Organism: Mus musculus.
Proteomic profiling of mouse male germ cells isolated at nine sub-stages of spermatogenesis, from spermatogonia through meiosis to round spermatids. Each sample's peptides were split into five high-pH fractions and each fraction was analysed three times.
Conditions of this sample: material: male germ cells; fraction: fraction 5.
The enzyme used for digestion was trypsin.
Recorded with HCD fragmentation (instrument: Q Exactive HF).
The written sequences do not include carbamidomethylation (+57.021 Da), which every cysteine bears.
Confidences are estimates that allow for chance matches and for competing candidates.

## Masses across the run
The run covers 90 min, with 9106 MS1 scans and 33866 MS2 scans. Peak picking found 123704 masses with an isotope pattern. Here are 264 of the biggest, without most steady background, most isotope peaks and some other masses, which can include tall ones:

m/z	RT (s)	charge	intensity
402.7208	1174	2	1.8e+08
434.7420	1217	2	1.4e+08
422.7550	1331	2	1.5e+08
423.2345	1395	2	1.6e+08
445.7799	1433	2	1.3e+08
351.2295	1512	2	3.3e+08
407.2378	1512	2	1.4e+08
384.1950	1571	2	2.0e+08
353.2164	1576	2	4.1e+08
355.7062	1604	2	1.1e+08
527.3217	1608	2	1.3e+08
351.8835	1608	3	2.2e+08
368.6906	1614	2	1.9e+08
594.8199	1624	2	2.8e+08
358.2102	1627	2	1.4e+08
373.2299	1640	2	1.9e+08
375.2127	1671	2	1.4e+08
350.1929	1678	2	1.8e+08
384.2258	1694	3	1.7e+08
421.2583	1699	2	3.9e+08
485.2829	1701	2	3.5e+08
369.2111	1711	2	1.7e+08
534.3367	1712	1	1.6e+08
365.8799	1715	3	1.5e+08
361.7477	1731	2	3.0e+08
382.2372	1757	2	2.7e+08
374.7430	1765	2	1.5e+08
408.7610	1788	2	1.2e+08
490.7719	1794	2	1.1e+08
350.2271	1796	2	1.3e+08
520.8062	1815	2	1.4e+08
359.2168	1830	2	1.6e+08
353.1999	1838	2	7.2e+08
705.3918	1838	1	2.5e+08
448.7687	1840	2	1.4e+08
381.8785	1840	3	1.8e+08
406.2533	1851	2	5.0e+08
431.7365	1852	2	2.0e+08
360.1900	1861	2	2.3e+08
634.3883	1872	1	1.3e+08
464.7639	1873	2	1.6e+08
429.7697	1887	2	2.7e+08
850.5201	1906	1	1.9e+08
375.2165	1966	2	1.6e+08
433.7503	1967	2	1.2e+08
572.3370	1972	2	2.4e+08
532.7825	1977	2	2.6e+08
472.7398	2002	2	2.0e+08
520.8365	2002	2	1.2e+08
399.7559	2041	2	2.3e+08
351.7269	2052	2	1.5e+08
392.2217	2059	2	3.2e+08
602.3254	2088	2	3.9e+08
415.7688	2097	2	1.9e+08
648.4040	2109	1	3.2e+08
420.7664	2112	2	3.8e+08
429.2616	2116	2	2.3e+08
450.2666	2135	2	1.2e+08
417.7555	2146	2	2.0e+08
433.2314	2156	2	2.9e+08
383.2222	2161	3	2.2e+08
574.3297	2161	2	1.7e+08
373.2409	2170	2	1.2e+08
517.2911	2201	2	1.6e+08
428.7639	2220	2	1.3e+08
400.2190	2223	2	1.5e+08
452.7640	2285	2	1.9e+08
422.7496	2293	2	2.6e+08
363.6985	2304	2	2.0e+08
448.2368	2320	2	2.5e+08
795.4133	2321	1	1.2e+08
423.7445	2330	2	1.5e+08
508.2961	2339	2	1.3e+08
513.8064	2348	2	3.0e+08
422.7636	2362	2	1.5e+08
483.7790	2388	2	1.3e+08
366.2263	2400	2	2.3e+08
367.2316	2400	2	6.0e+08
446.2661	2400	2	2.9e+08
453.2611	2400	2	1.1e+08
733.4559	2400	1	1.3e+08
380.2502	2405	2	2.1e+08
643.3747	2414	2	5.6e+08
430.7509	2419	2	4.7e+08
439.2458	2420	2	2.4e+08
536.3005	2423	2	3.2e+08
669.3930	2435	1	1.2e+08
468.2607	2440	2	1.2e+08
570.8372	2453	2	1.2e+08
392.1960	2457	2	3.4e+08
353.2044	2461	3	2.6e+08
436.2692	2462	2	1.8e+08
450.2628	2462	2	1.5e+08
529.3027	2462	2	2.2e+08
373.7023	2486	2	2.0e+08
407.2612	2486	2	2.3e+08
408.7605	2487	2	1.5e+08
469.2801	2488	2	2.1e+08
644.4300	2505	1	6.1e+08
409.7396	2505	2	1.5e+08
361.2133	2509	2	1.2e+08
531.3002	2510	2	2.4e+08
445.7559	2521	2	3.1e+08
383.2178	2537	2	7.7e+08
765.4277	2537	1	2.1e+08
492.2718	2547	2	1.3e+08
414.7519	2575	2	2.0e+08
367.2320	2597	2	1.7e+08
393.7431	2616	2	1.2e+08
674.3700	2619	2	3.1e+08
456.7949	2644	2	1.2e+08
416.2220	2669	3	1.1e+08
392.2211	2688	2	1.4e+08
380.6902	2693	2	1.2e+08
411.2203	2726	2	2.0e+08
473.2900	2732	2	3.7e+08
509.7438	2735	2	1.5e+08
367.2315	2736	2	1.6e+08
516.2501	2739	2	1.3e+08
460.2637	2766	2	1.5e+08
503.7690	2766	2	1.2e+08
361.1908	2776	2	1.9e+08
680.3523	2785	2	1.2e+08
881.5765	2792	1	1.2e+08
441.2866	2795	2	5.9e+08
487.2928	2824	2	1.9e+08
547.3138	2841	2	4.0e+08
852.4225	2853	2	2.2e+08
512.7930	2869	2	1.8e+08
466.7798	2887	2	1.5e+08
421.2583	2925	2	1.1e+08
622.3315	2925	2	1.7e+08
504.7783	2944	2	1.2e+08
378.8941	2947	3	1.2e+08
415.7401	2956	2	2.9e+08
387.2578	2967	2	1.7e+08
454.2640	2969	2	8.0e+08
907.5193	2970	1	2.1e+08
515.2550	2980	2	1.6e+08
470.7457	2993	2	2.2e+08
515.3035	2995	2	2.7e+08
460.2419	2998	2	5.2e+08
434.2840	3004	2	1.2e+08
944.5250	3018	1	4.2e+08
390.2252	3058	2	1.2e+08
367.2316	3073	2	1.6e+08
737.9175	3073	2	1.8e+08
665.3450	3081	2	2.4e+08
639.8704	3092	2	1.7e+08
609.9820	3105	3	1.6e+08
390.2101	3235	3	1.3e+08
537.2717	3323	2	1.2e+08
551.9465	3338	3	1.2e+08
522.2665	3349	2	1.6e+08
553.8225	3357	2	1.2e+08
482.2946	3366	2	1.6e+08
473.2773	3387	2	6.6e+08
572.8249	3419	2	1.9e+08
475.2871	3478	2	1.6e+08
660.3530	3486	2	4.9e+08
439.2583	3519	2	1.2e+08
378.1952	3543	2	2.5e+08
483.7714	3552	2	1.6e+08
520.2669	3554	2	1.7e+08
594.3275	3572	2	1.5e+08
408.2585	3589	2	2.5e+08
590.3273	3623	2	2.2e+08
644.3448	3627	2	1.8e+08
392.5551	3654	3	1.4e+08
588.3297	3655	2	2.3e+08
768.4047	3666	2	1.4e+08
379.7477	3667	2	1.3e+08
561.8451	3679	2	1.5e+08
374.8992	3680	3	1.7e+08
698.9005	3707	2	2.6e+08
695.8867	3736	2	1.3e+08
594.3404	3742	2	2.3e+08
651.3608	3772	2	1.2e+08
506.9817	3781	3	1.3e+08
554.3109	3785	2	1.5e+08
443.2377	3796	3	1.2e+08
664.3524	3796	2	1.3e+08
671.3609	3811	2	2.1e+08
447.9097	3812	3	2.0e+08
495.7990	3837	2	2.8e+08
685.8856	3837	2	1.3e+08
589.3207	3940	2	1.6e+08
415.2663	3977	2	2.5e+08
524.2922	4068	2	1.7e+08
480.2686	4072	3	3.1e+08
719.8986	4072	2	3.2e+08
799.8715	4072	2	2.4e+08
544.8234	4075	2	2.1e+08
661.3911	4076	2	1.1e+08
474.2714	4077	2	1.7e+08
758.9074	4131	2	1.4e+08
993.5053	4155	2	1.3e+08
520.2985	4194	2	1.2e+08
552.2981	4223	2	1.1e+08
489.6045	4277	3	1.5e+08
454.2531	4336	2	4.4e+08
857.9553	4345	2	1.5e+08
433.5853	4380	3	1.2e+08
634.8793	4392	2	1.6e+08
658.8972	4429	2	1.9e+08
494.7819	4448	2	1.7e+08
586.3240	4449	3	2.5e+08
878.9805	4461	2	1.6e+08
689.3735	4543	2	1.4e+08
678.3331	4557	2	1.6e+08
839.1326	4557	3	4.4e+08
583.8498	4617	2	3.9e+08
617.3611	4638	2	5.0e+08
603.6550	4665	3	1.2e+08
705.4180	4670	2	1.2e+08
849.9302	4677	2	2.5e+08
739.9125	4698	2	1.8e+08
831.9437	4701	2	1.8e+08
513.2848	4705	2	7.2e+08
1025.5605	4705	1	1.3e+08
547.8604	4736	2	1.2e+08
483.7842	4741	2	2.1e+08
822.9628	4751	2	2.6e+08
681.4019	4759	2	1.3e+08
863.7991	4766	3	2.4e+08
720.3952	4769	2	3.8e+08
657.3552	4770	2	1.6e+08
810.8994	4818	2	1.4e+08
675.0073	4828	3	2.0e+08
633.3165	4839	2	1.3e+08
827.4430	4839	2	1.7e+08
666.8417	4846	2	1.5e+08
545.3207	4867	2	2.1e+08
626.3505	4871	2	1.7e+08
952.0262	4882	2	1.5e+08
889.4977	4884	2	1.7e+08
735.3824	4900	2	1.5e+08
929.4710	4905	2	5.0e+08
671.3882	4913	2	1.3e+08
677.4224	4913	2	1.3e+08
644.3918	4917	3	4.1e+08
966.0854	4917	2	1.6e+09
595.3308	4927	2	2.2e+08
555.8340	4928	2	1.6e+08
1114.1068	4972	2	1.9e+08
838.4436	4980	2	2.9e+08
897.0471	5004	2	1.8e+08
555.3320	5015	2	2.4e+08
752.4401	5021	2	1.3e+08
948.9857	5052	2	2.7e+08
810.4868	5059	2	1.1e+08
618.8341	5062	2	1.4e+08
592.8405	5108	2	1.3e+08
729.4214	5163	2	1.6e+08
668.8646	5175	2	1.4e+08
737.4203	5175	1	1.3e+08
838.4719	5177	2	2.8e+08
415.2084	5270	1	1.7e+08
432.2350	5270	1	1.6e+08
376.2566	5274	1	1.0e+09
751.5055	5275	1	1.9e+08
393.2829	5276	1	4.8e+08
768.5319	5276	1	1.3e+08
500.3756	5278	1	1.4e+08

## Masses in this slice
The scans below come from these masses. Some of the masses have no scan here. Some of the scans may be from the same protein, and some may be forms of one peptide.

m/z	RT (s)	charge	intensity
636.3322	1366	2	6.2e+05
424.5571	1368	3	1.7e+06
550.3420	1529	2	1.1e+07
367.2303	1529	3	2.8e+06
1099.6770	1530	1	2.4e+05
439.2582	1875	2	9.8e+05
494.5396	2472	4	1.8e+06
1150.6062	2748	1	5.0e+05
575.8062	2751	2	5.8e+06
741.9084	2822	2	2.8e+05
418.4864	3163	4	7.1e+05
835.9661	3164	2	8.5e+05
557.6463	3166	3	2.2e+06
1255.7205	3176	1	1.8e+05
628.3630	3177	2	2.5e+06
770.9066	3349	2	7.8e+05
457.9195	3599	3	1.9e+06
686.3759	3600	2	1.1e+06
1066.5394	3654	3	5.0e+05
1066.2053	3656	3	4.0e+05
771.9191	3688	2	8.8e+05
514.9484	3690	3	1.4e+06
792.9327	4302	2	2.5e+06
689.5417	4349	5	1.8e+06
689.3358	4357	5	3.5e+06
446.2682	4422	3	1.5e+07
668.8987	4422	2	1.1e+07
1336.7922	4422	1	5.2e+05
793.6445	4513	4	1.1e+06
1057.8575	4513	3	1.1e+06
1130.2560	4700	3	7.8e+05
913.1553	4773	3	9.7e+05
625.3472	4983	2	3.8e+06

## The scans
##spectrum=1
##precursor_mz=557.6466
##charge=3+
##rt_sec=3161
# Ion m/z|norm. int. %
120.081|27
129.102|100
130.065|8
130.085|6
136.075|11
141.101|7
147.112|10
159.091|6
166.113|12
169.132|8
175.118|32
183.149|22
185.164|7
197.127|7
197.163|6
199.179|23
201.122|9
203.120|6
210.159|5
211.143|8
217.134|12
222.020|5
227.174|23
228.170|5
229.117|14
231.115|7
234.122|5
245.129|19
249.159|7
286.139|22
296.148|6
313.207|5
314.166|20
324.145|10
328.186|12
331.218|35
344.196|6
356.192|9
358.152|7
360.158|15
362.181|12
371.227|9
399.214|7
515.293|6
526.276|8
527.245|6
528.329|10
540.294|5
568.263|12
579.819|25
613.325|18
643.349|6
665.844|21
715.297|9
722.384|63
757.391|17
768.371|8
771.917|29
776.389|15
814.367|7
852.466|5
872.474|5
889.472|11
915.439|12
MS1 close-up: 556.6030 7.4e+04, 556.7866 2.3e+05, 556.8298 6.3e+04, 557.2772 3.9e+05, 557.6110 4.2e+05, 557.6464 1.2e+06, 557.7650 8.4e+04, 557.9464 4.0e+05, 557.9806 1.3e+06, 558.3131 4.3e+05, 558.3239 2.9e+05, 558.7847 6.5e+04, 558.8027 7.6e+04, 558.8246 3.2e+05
Matches:
#1 KVLGDLIFNQPDRR: 90%
Peak identities:
175.118 y1
331.218 y2
166.113 y2++
579.819 y9++
665.844 y11++
722.384 y12++
771.917 y13++
228.170 b2
313.207 y2-H2O
526.276 y4-NH3
768.371 y6-NH3
915.439 y7-NH3
210.159 b2-H2O
211.143 b2-NH3
286.139 internal-LGD
120.081 Imm-F

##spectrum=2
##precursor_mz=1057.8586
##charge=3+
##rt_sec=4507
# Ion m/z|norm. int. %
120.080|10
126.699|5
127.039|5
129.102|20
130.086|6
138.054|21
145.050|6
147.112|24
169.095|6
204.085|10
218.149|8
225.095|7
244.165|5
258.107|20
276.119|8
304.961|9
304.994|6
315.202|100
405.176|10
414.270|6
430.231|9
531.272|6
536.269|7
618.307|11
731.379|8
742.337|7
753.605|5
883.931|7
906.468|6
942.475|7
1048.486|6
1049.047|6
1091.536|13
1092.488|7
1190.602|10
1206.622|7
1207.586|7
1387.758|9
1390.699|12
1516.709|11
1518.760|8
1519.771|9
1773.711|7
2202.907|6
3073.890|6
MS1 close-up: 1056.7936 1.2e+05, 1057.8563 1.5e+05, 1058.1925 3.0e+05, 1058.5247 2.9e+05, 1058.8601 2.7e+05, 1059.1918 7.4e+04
Matches:
#1 SSTFLSHSLSNQAGVHQSLVSSWLSTDPAK: 99%
Peak identities:
147.112 y1
218.149 y2
315.202 y3
430.231 y4
531.272 y5
618.307 y6
731.379 y7
1091.536 y10
1190.602 y11
1390.699 y13
1518.760 y14
906.468 y17++
1206.622 y23++
276.119 b3
536.269 b5
1516.709 b15
129.102 y1-H2O
130.086 y1-NH3
258.107 b3-H2O
405.176 b4-H2O
942.475 b9-H2O
169.095 internal-PA
120.080 Imm-F
1519.771 y14 13C

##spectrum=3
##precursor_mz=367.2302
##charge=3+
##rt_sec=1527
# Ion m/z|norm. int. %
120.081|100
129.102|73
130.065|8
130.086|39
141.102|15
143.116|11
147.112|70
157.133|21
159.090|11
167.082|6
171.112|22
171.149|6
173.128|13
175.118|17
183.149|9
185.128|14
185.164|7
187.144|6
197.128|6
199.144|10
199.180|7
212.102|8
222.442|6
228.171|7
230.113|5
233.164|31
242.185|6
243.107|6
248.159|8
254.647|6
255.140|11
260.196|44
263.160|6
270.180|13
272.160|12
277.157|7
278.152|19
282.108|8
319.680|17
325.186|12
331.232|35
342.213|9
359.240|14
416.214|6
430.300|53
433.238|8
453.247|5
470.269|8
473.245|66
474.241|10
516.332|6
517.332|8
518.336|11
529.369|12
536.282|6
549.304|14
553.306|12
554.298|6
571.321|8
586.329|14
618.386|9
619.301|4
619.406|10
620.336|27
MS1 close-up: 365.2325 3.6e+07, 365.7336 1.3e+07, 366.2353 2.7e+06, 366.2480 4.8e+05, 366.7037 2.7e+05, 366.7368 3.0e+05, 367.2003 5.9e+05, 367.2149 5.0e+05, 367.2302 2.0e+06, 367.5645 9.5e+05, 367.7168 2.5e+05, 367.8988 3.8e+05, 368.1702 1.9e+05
Matches:
#1 KVNQTVVALK: 99%
Peak identities:
147.112 y1
260.196 y2
331.232 y3
430.300 y4
529.369 y5
228.171 b2
342.213 b3
470.269 b4
571.321 b5
129.102 y1-H2O
130.086 y1-NH3
242.185 y2-H2O
325.186 b3-NH3
453.247 b4-NH3
553.306 b5-H2O
277.157 b5-H2O++
270.180 internal-VVA

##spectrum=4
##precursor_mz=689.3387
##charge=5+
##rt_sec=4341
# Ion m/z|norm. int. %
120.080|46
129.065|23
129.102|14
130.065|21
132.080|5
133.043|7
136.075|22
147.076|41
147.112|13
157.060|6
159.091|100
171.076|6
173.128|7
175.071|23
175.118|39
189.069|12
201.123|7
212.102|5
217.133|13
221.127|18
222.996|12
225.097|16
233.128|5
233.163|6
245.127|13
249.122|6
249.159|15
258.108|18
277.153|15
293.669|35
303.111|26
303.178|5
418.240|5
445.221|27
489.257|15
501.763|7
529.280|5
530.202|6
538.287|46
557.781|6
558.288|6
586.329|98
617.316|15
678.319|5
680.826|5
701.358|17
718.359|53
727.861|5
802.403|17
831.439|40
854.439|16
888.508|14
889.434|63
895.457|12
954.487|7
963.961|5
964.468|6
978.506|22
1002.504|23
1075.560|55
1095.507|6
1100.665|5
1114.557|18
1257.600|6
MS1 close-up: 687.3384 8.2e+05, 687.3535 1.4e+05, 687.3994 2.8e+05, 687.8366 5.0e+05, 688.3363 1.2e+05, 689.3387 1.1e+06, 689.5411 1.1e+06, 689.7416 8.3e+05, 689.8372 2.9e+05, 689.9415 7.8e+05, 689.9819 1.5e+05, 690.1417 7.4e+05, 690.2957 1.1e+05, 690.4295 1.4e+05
Matches:
#1 SSTFLSHSLSNQAGVHQSLVSSWLSTDPAKDR: 90%
Peak identities:
175.118 y1
418.240 y3
586.329 y5
293.669 y5++
701.358 y6
802.403 y7
889.434 y8
445.221 y8++
501.763 y9++
895.457 y16++
175.071 b2
680.826 b13++
157.060 b2-H2O
258.108 b3-H2O
147.076 a2
129.065 internal-AG
173.128 internal-LS-CO
201.123 internal-LS
221.127 internal-TF-CO
225.097 internal-SH
249.122 internal-TF
120.080 Imm-F
159.091 Imm-W

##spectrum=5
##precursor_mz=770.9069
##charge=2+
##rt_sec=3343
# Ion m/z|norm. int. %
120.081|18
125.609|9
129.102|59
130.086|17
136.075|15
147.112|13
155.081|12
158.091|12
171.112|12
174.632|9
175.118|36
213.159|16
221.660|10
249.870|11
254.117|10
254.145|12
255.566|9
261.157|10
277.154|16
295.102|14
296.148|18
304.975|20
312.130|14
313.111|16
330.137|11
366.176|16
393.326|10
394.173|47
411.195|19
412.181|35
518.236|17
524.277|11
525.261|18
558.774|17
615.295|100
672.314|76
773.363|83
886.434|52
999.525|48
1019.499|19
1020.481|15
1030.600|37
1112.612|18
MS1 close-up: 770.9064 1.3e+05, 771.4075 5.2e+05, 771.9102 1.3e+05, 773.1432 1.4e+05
Matches:
#1 QGGSVLLITGPPGCGK: 99%
Peak identities:
147.112 y1
518.236 y5
615.295 y6
672.314 y7
773.363 y8
886.434 y9
999.525 y10
1112.612 y11
330.137 b4
129.102 y1-H2O
130.086 y1-NH3
312.130 b4-H2O
313.111 b4-NH3
411.195 b5-H2O
412.181 b5-NH3
524.277 b6-H2O
525.261 b6-NH3
158.091 a2
155.081 internal-GP
213.159 internal-VL

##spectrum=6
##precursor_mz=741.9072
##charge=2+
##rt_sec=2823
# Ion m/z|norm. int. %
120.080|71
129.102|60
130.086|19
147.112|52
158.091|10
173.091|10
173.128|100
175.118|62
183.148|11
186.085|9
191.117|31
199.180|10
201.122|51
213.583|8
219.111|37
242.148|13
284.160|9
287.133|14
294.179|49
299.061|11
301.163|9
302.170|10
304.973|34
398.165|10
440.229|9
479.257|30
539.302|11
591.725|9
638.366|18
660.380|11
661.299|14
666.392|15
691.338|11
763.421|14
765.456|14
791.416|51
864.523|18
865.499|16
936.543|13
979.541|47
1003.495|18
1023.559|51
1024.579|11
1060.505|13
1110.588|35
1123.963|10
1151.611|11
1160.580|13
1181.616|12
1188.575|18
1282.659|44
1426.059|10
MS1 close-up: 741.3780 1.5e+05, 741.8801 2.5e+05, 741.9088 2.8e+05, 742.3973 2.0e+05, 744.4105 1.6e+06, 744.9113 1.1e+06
Matches:
#1 AFIQSANLVVHQR: 99%
Peak identities:
175.118 y1
440.229 y3
539.302 y4
638.366 y5
865.499 y7
936.543 y8
1023.559 y9
1151.611 y10
219.111 b2
158.091 y1-NH3
191.117 a2
287.133 internal-QSA
120.080 Imm-F

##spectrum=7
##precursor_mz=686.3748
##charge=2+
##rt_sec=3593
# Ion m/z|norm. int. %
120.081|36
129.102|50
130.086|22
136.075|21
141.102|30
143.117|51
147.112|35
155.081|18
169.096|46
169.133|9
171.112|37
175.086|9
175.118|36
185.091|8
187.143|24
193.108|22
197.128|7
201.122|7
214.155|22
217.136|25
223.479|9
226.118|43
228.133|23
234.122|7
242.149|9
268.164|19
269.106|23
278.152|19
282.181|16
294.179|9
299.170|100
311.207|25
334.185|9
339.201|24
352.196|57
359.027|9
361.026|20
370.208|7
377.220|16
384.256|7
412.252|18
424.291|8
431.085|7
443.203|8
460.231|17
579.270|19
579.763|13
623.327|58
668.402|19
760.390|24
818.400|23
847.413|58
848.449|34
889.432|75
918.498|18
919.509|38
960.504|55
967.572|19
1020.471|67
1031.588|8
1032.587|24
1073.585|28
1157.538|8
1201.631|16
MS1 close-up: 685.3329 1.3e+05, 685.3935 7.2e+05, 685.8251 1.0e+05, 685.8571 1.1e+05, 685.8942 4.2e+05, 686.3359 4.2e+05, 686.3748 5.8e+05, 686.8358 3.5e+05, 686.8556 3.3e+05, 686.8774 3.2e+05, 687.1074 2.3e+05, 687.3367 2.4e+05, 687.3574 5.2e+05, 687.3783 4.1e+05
Matches:
#1 AVQIISHPFFGR: 99%
Peak identities:
175.118 y1
623.327 y5
760.390 y6
847.413 y7
960.504 y8
1073.585 y9
1201.631 y10
171.112 b2
299.170 b3
412.252 b4
143.117 a2
384.256 a4
120.081 Imm-F
Likely also present: LGPALATGNVVVMK/2 at m/z 685.39, with y1 147.112, b3 268.164, y2 278.152, b4 339.201, y3 377.220, y9 918.498, y10 1031.588

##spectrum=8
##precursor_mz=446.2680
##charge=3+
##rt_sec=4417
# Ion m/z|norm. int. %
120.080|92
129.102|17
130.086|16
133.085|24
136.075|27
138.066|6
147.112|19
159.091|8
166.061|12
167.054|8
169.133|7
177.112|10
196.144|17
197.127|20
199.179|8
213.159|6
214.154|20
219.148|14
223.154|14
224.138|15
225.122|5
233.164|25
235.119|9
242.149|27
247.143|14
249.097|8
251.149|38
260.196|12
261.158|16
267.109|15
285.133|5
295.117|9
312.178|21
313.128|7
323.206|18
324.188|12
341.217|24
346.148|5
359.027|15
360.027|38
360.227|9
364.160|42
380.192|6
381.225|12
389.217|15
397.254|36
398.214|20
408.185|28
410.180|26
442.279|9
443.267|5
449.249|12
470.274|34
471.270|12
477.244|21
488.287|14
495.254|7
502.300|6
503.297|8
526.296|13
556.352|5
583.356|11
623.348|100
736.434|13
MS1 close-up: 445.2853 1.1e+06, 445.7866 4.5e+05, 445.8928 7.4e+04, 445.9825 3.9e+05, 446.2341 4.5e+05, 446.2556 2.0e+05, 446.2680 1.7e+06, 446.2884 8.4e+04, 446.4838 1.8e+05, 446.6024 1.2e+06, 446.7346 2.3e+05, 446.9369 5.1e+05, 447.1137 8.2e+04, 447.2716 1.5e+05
Matches:
#1 QLVFLLPEHLK: 99%
Peak identities:
147.112 y1
260.196 y2
397.254 y3
526.296 y4
623.348 y5
312.178 y5++
736.434 y6
242.149 b2
341.217 b3
488.287 b4
129.102 y1-H2O
130.086 y1-NH3
224.138 b2-H2O
225.122 b2-NH3
323.206 b3-H2O
324.188 b3-NH3
470.274 b4-H2O
583.356 b5-H2O
214.154 a2
213.159 internal-LV
219.148 internal-VF-CO
223.154 internal-HL-CO
233.164 internal-FL-CO
247.143 internal-VF
249.097 internal-EH-H2O
251.149 internal-HL
261.158 internal-FL
267.109 internal-EH
346.148 internal-PEH-H2O
360.227 internal-LVF
364.160 internal-PEH
380.192 internal-EHL
477.244 internal-LPEH
120.080 Imm-F

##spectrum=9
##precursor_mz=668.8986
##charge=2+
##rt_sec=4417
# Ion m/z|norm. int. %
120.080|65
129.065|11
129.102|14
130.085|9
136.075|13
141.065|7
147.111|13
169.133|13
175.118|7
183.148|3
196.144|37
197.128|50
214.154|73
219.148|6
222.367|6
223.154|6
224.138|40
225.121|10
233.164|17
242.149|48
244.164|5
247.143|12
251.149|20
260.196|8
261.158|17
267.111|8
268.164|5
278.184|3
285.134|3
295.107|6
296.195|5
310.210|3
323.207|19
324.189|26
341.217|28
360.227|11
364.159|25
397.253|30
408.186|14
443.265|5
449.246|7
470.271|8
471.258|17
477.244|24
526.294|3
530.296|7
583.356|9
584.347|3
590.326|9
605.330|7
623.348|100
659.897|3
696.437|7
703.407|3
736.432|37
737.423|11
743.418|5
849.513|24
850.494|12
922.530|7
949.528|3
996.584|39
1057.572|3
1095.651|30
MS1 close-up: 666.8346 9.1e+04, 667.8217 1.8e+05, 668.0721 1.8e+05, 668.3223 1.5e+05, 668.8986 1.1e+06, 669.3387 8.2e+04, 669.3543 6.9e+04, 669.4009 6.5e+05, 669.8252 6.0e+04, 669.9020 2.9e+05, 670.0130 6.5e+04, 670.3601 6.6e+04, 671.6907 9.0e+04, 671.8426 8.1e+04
The same neutral mass as scan 8, at another charge and at about the same time. Recurring here: scan 8's b2, b3, y1, y2, y3, y4, y5 and y6.
Matches:
#1 QLVFLLPEHLK: 99%
Peak identities:
147.111 y1
260.196 y2
397.253 y3
526.294 y4
623.348 y5
736.432 y6
849.513 y7
996.584 y8
1095.651 y9
242.149 b2
341.217 b3
129.102 y1-H2O
130.085 y1-NH3
224.138 b2-H2O
225.121 b2-NH3
323.207 b3-H2O
324.189 b3-NH3
470.271 b4-H2O
471.258 b4-NH3
583.356 b5-H2O
584.347 b5-NH3
696.437 b6-H2O
922.530 b8-H2O
530.296 b9-H2O++
214.154 a2
659.897 parent-H2O++
219.148 internal-VF-CO
223.154 internal-HL-CO
233.164 internal-FL-CO
247.143 internal-VF
251.149 internal-HL
261.158 internal-FL
360.227 internal-LVF
364.159 internal-PEH
477.244 internal-LPEH
120.080 Imm-F

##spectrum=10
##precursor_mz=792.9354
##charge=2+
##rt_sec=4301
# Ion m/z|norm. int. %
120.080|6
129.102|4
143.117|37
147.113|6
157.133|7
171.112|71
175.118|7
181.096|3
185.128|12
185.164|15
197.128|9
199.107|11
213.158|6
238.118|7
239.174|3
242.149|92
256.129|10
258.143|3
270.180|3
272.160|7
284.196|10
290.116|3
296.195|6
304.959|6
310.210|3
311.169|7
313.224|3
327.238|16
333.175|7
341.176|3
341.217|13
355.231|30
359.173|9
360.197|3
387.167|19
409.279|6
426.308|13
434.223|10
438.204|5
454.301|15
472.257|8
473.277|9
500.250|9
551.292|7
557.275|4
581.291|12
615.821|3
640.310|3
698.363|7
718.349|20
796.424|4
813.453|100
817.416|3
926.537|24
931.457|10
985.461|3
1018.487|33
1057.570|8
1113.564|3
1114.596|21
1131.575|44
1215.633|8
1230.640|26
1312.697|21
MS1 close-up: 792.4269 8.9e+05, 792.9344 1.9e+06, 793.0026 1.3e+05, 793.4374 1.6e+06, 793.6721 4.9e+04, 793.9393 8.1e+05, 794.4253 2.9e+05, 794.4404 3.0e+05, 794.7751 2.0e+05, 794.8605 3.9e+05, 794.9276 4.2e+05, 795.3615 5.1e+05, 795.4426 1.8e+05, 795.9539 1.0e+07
Matches:
#1 GLALVLSNVHFTGEK: 99%
Peak identities:
147.113 y1
333.175 y3
434.223 y4
581.291 y5
718.349 y6
817.416 y7
931.457 y8
1018.487 y9
1131.575 y10
1230.640 y11
615.821 y11++
171.112 b2
242.149 b3
355.231 b4
454.301 b5
129.102 y1-H2O
258.143 y2-H2O
1113.564 y10-H2O
143.117 a2
327.238 a4
426.308 a5
157.133 internal-LA-CO
185.128 internal-LA
185.164 internal-LV-CO
213.158 internal-LV
284.196 internal-ALV
438.204 internal-SNVH
120.080 Imm-F

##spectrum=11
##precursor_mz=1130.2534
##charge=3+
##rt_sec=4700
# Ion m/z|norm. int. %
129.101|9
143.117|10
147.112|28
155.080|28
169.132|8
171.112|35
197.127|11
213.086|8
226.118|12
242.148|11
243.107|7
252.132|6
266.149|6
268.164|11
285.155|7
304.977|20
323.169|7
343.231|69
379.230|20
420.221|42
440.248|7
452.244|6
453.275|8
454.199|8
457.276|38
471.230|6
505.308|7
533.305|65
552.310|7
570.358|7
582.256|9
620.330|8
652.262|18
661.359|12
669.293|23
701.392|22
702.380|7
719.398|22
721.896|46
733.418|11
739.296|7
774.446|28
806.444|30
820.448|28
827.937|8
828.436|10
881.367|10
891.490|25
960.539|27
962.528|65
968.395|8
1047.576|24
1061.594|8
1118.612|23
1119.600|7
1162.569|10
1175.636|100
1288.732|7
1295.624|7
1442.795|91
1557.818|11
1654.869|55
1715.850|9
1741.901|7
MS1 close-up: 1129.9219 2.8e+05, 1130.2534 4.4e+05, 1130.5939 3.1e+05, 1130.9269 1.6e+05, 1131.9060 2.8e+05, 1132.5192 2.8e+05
Matches: none found

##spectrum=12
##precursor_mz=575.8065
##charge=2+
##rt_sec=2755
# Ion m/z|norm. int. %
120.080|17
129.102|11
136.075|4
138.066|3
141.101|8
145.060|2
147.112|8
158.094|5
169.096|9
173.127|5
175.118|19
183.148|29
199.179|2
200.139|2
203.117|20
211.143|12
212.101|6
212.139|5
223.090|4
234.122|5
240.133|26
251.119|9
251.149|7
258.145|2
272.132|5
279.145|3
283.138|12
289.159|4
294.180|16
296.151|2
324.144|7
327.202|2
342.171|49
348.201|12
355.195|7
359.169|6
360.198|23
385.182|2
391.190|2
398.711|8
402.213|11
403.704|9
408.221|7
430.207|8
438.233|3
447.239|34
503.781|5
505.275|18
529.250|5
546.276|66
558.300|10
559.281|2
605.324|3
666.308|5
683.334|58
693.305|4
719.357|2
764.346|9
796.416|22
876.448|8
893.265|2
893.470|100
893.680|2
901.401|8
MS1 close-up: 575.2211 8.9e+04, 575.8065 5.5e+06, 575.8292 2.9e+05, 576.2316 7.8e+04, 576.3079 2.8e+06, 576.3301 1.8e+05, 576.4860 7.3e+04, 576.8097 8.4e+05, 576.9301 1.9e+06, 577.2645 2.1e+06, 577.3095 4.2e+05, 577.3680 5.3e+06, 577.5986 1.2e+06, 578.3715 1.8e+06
Matches:
#1 GSLPLHWANR: 99%
Peak identities:
175.118 y1
289.159 y2
360.198 y3
546.276 y4
683.334 y5
342.171 y5++
796.416 y6
398.711 y6++
893.470 y7
447.239 y7++
503.781 y8++
145.060 b2
258.145 b3
355.195 b4
158.094 y1-NH3
272.132 y2-NH3
529.250 y4-NH3
666.308 y5-NH3
876.448 y7-NH3
240.133 b3-H2O
327.202 a4
183.148 internal-LP-CO
211.143 internal-LP
251.149 internal-LH
296.151 internal-HW-CO
324.144 internal-HW
348.201 internal-PLH
719.357 internal-PLHWAN

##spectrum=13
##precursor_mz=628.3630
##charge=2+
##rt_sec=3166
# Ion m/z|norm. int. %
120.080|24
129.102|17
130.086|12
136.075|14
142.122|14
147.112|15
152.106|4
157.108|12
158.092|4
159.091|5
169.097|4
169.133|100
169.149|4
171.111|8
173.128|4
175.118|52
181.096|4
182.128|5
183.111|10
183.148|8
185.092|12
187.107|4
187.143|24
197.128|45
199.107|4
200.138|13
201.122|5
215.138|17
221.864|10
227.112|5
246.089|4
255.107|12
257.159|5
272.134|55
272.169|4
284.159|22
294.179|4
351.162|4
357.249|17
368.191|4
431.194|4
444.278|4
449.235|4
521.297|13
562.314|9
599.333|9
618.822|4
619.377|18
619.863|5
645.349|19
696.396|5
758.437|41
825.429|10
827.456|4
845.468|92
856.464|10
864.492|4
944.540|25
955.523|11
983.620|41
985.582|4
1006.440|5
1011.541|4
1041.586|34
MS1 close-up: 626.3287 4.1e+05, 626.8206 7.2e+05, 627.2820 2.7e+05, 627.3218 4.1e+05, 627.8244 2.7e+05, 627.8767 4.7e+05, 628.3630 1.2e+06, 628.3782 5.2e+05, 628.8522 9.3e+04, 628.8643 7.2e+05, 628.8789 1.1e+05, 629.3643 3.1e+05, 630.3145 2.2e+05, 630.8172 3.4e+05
Matches:
#1 LTPVSLSNSPIK: 99%
Peak identities:
147.112 y1
357.249 y3
444.278 y4
645.349 y6
758.437 y7
845.468 y8
944.540 y9
1041.586 y10
521.297 y10++
215.138 b2
129.102 y1-H2O
130.086 y1-NH3
827.456 y8-H2O
197.128 b2-H2O
294.179 b3-H2O
187.143 a2
284.159 internal-PVS

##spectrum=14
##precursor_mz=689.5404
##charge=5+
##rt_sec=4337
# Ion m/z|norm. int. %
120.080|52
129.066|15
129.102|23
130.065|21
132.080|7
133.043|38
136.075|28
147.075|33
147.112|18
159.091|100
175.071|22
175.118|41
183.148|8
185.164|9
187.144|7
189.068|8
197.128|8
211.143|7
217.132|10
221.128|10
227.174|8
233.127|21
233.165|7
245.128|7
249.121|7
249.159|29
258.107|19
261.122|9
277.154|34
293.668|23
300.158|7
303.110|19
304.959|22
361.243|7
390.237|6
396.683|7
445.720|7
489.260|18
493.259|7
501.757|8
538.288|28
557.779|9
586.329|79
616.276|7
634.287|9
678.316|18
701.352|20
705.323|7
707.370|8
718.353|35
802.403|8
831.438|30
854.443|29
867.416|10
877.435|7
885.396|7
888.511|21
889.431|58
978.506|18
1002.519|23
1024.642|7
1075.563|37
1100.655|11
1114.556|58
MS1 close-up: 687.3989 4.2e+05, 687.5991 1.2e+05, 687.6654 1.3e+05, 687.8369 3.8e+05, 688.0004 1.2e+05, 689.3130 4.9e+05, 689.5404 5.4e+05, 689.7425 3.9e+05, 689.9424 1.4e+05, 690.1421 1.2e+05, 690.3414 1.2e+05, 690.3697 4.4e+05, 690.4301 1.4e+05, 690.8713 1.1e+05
Matches:
#1 SSTFLSHSLSNQAGVHQSLVSSWLSTDPAKDR picked at isotope +1: 60%
#2 SSTFLSHSLSN(deam)QAGVHQSLVSSWLSTDPAKDR: 20%
#3 SSTFLSHSLSNQ(deam)AGVHQSLVSSWLSTDPAKDR: 5%
Peak identities, taking the likeliest candidate:
175.118 y1
586.329 y5
293.668 y5++
701.352 y6
802.403 y7
889.431 y8
1002.519 y9
501.757 y9++
175.071 b2
258.107 b3-H2O
147.075 a2
129.066 internal-AG
221.128 internal-TF-CO
249.121 internal-TF
120.080 Imm-F
159.091 Imm-W

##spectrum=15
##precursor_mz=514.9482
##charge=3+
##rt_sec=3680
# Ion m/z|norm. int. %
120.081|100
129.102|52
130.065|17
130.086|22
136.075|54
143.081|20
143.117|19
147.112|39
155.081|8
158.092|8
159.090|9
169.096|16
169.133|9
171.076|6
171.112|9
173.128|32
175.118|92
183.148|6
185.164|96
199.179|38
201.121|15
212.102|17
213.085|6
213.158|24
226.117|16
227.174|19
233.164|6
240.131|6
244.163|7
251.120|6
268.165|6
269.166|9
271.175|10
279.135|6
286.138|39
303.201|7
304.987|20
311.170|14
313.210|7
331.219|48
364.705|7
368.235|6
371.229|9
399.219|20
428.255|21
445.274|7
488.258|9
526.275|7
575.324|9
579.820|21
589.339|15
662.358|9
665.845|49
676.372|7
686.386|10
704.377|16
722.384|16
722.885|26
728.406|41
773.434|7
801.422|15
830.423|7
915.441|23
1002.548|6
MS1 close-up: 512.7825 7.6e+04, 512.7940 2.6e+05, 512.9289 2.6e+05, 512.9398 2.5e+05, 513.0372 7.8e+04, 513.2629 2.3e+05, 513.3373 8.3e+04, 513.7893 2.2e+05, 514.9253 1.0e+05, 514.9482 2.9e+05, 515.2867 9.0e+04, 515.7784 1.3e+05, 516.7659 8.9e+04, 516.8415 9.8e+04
Against scan 1, this peptide measures about 128.10 Da lighter. The peaks in common include that scan's y1, y2, y9++, y11++ and y12++.
Matches:
#1 VLGDLIFNQPDRR: 90%
Peak identities:
175.118 y1
331.219 y2
579.820 y9++
665.845 y11++
722.384 y12++
213.158 b2
158.092 y1-NH3
313.210 y2-H2O
526.275 y4-NH3
915.441 y7-NH3
185.164 a2
286.138 internal-LGD
399.219 internal-LGDL
120.081 Imm-F
722.885 y12++ 13C

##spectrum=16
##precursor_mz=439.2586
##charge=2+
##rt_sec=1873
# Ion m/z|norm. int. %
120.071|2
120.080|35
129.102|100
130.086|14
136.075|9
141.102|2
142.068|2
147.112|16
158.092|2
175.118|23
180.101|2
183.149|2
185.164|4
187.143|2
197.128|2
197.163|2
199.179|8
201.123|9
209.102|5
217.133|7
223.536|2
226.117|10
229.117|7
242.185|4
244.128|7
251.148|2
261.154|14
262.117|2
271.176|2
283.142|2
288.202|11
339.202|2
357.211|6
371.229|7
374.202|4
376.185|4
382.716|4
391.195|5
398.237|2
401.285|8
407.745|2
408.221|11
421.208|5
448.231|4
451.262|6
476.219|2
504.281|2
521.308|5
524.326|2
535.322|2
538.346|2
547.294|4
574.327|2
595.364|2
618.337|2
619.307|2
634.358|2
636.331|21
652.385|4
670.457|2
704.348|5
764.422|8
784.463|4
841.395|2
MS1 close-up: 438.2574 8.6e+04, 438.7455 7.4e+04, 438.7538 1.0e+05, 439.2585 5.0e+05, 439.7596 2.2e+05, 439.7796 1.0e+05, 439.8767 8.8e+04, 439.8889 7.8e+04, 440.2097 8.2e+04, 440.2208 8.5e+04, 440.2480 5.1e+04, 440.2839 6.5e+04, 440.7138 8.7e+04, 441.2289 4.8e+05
Matches:
#1 LKDIFNK: 99%
Peak identities:
147.112 y1
261.154 y2
408.221 y3
521.308 y4
636.331 y5
764.422 y6
382.716 y6++
242.185 b2
357.211 b3
129.102 y1-H2O
130.086 y1-NH3
244.128 y2-NH3
391.195 y3-NH3
504.281 y4-NH3
619.307 y5-NH3
374.202 y6-NH3++
339.202 b3-H2O
376.185 internal-DIF
120.080 Imm-F

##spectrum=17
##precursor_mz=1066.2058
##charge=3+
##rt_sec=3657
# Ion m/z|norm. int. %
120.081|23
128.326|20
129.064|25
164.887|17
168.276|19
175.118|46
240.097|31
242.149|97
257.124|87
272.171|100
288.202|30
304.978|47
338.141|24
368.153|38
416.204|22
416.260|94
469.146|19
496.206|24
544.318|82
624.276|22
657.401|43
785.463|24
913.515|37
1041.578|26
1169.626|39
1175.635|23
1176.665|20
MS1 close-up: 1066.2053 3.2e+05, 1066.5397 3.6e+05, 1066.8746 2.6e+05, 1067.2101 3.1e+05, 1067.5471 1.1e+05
Matches:
#1 LQLSSAFQQQQQQQQQQQQQQLQQLR: 90%
Peak identities:
175.118 y1
288.202 y2
416.260 y3
544.318 y4
657.401 y5
785.463 y6
913.515 y7
1041.578 y8
1169.626 y9
242.149 b2
257.124 internal-QQ
120.081 Imm-F

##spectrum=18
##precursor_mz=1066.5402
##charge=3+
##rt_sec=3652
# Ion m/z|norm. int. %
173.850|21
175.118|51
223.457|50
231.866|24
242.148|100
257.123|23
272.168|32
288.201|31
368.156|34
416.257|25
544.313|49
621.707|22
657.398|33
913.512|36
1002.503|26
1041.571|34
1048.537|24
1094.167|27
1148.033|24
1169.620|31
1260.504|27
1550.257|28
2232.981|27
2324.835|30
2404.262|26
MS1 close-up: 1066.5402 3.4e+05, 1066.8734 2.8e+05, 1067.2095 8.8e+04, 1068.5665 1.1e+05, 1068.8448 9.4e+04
Matches:
#1 LQLSSAFQQQQQQQQQQQQQQLQQLR picked at isotope +1: 90%
Peak identities:
175.118 y1
288.201 y2
416.257 y3
544.313 y4
657.398 y5
913.512 y7
1041.571 y8
1169.620 y9
242.148 b2
257.123 internal-QQ

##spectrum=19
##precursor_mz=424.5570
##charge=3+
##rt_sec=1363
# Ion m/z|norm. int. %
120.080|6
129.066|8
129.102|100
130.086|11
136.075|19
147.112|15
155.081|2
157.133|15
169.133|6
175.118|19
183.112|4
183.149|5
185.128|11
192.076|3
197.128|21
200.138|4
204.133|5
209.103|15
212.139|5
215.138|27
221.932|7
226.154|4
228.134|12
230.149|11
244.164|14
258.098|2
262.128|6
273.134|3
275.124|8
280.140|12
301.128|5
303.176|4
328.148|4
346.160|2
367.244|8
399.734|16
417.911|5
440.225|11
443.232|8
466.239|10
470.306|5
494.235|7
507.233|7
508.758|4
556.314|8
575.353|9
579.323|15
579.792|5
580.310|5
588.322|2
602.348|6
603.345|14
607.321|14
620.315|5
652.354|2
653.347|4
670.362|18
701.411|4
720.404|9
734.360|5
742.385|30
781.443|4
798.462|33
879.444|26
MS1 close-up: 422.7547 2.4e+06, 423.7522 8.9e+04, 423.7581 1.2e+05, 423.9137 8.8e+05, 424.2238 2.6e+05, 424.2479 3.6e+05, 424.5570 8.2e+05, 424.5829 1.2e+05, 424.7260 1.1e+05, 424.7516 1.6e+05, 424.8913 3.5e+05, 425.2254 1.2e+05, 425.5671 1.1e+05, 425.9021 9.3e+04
Matches:
#1 LAAHHYLYQR: 99%
Peak identities:
175.118 y1
303.176 y2
466.239 y3
579.323 y4
742.385 y5
879.444 y6
440.225 y6++
508.758 y7++
579.792 y9++
185.128 b2
157.133 a2
280.140 internal-AAH
346.160 internal-AHH
136.075 Imm-Y

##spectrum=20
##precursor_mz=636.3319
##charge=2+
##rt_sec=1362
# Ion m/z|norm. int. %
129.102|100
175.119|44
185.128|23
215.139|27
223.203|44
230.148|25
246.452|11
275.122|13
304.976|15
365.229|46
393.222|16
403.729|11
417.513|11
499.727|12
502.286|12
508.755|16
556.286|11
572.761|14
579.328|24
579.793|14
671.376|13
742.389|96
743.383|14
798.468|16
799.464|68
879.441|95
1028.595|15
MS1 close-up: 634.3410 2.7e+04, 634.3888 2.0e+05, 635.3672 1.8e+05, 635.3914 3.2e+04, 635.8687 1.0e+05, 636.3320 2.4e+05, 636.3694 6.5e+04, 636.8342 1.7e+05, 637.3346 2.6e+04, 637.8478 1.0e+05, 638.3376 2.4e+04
Same neutral mass as scan 19, in a different charge state and at about the same time. Recurring here: that scan's b2, y1, y4, y5, y6, y7++ and y9++.
Matches:
#1 LAAHHYLYQR: 99%
Peak identities:
175.119 y1
579.328 y4
742.389 y5
879.441 y6
508.755 y7++
579.793 y9++
185.128 b2
393.222 b4
365.229 a4
275.122 internal-HH

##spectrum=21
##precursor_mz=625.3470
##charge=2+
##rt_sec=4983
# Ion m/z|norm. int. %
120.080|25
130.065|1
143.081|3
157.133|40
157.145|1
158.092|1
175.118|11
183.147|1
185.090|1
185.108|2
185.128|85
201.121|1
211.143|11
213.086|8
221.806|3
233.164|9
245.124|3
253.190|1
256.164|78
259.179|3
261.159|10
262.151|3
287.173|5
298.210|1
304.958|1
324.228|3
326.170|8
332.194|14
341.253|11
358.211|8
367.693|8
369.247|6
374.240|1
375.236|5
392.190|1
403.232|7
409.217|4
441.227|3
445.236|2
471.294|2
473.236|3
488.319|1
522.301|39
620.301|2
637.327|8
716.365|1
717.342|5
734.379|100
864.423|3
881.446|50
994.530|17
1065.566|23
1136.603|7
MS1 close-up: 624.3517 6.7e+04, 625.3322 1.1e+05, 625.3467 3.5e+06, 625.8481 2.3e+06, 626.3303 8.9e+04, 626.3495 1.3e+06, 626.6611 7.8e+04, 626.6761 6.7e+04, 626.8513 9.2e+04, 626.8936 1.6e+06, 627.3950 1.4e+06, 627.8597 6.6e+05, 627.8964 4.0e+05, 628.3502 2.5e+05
Matches:
#1 LAALFPDLFSR: 99%
Peak identities:
175.118 y1
262.151 y2
409.217 y3
522.301 y4
637.327 y5
734.379 y6
367.693 y6++
881.446 y7
441.227 y7++
994.530 y8
1065.566 y9
1136.603 y10
185.128 b2
256.164 b3
369.247 b4
158.092 y1-NH3
245.124 y2-NH3
392.190 y3-NH3
620.301 y5-NH3
716.365 y6-H2O
864.423 y7-NH3
157.133 a2
341.253 a4
143.081 internal-AA
185.090 internal-PD-CO
213.086 internal-PD
233.164 internal-LF-CO
261.159 internal-LF
326.170 internal-PDL
332.194 internal-ALF
358.211 internal-LFP
403.232 internal-AALF
473.236 internal-LFPD
120.080 Imm-F

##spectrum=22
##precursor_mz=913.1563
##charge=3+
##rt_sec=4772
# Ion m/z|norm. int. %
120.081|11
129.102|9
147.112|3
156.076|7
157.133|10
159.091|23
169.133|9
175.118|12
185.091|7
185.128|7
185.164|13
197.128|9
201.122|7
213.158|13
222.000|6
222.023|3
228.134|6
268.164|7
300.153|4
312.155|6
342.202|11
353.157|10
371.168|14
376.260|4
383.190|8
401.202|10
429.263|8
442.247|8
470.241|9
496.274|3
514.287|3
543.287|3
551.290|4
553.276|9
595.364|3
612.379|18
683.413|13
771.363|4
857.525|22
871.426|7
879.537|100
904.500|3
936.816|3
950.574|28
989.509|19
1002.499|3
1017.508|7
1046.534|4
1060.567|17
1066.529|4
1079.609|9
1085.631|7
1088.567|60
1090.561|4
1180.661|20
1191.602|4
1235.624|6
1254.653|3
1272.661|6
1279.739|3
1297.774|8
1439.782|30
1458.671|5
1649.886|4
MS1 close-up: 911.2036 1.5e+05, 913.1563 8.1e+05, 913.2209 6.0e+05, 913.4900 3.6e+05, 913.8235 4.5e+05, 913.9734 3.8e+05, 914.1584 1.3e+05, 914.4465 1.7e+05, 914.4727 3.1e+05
Matches:
#1 TADRVPYSVVPSWVTEAPVAPLQVR: 99%
Peak identities:
175.118 y1
612.379 y5
683.413 y6
879.537 y8
950.574 y9
1079.609 y10
1180.661 y11
1279.739 y12
1649.886 y15
543.287 b5
989.509 b9
1088.567 b10
1272.661 b12
1254.653 b12-H2O
1060.567 a10
169.133 internal-VP-CO
185.091 internal-PS
197.128 internal-VP
201.122 internal-VT
228.134 internal-QV
268.164 internal-APV
353.157 internal-PSW-H2O
371.168 internal-PSW
401.202 internal-VTEA
470.241 internal-VPSW
159.091 Imm-W

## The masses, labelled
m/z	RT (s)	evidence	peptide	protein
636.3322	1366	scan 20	LAAHHYLYQR	Cnnm3
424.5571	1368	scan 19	LAAHHYLYQR	Cnnm3
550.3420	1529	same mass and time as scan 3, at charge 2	KVNQTVVALK	Rnaseh2b
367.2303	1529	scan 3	KVNQTVVALK	Rnaseh2b
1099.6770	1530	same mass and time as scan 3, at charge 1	KVNQTVVALK	Rnaseh2b
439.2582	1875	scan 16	LKDIFNK	Atrx
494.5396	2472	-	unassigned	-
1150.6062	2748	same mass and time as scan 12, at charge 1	GSLPLHWANR	Nop14
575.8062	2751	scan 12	GSLPLHWANR	Nop14
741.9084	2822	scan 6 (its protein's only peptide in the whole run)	AFIQSANLVVHQR	Zfp105 (rests on one peptide)
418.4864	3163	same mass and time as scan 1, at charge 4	KVLGDLIFNQPDRR	Dcakd
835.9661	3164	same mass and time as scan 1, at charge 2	KVLGDLIFNQPDRR	Dcakd
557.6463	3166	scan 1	KVLGDLIFNQPDRR	Dcakd
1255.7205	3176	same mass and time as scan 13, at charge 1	LTPVSLSNSPIK	Atrx
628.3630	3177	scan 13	LTPVSLSNSPIK	Atrx
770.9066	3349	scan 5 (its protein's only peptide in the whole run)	QGGSVLLITGPPGCGK	Rad17 (rests on one peptide)
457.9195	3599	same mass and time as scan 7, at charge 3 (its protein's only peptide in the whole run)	AVQIISHPFFGR	Edem3 (rests on one peptide)
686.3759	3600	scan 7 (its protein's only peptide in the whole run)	AVQIISHPFFGR	Edem3 (rests on one peptide)
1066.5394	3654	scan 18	LQLSSAFQQQQQQQQQQQQQQLQQLR picked at isotope +1	Supt20
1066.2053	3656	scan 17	LQLSSAFQQQQQQQQQQQQQQLQQLR	Supt20
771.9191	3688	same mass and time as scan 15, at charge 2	VLGDLIFNQPDRR	Dcakd
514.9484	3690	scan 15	VLGDLIFNQPDRR	Dcakd
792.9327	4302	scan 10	GLALVLSNVHFTGEK	Casp2
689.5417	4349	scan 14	SSTFLSHSLSNQAGVHQSLVSSWLSTDPAKDR picked at isotope +1 (uncertain)	Nup43
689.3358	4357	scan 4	SSTFLSHSLSNQAGVHQSLVSSWLSTDPAKDR	Nup43
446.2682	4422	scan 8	QLVFLLPEHLK	Rnaseh2b
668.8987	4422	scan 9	QLVFLLPEHLK	Rnaseh2b
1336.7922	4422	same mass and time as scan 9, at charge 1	QLVFLLPEHLK	Rnaseh2b
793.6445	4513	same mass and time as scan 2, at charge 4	SSTFLSHSLSNQAGVHQSLVSSWLSTDPAK	Nup43
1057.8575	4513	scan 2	SSTFLSHSLSNQAGVHQSLVSSWLSTDPAK	Nup43
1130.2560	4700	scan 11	unassigned	-
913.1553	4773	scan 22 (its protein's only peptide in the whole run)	TADRVPYSVVPSWVTEAPVAPLQVR	Trmo (rests on one peptide)
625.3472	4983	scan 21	LAALFPDLFSR	Minpp1

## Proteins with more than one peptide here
- Scans 1 and 15: 2 peptides of Dephospho-CoA kinase domain-containing protein (Dcakd, Q8BHC4). These scans cover residues 67-80 of its 231 residues.
- Scans 2, 4 and 14: 2 peptides of Nucleoporin Nup43 (Nup43, P59235). These scans cover residues 308-339 of its 380 residues.
- Scans 3, 8 and 9: 2 peptides of Ribonuclease H2 subunit B (Rnaseh2b, Q80ZV0). These scans cover residues 14-24 and 167-176 of its 308 residues.
- Scans 13 and 16: 2 peptides of Transcriptional regulator ATRX (Atrx, Q61687). These scans cover residues 582-593 and 1685-1691 of its 2476 residues.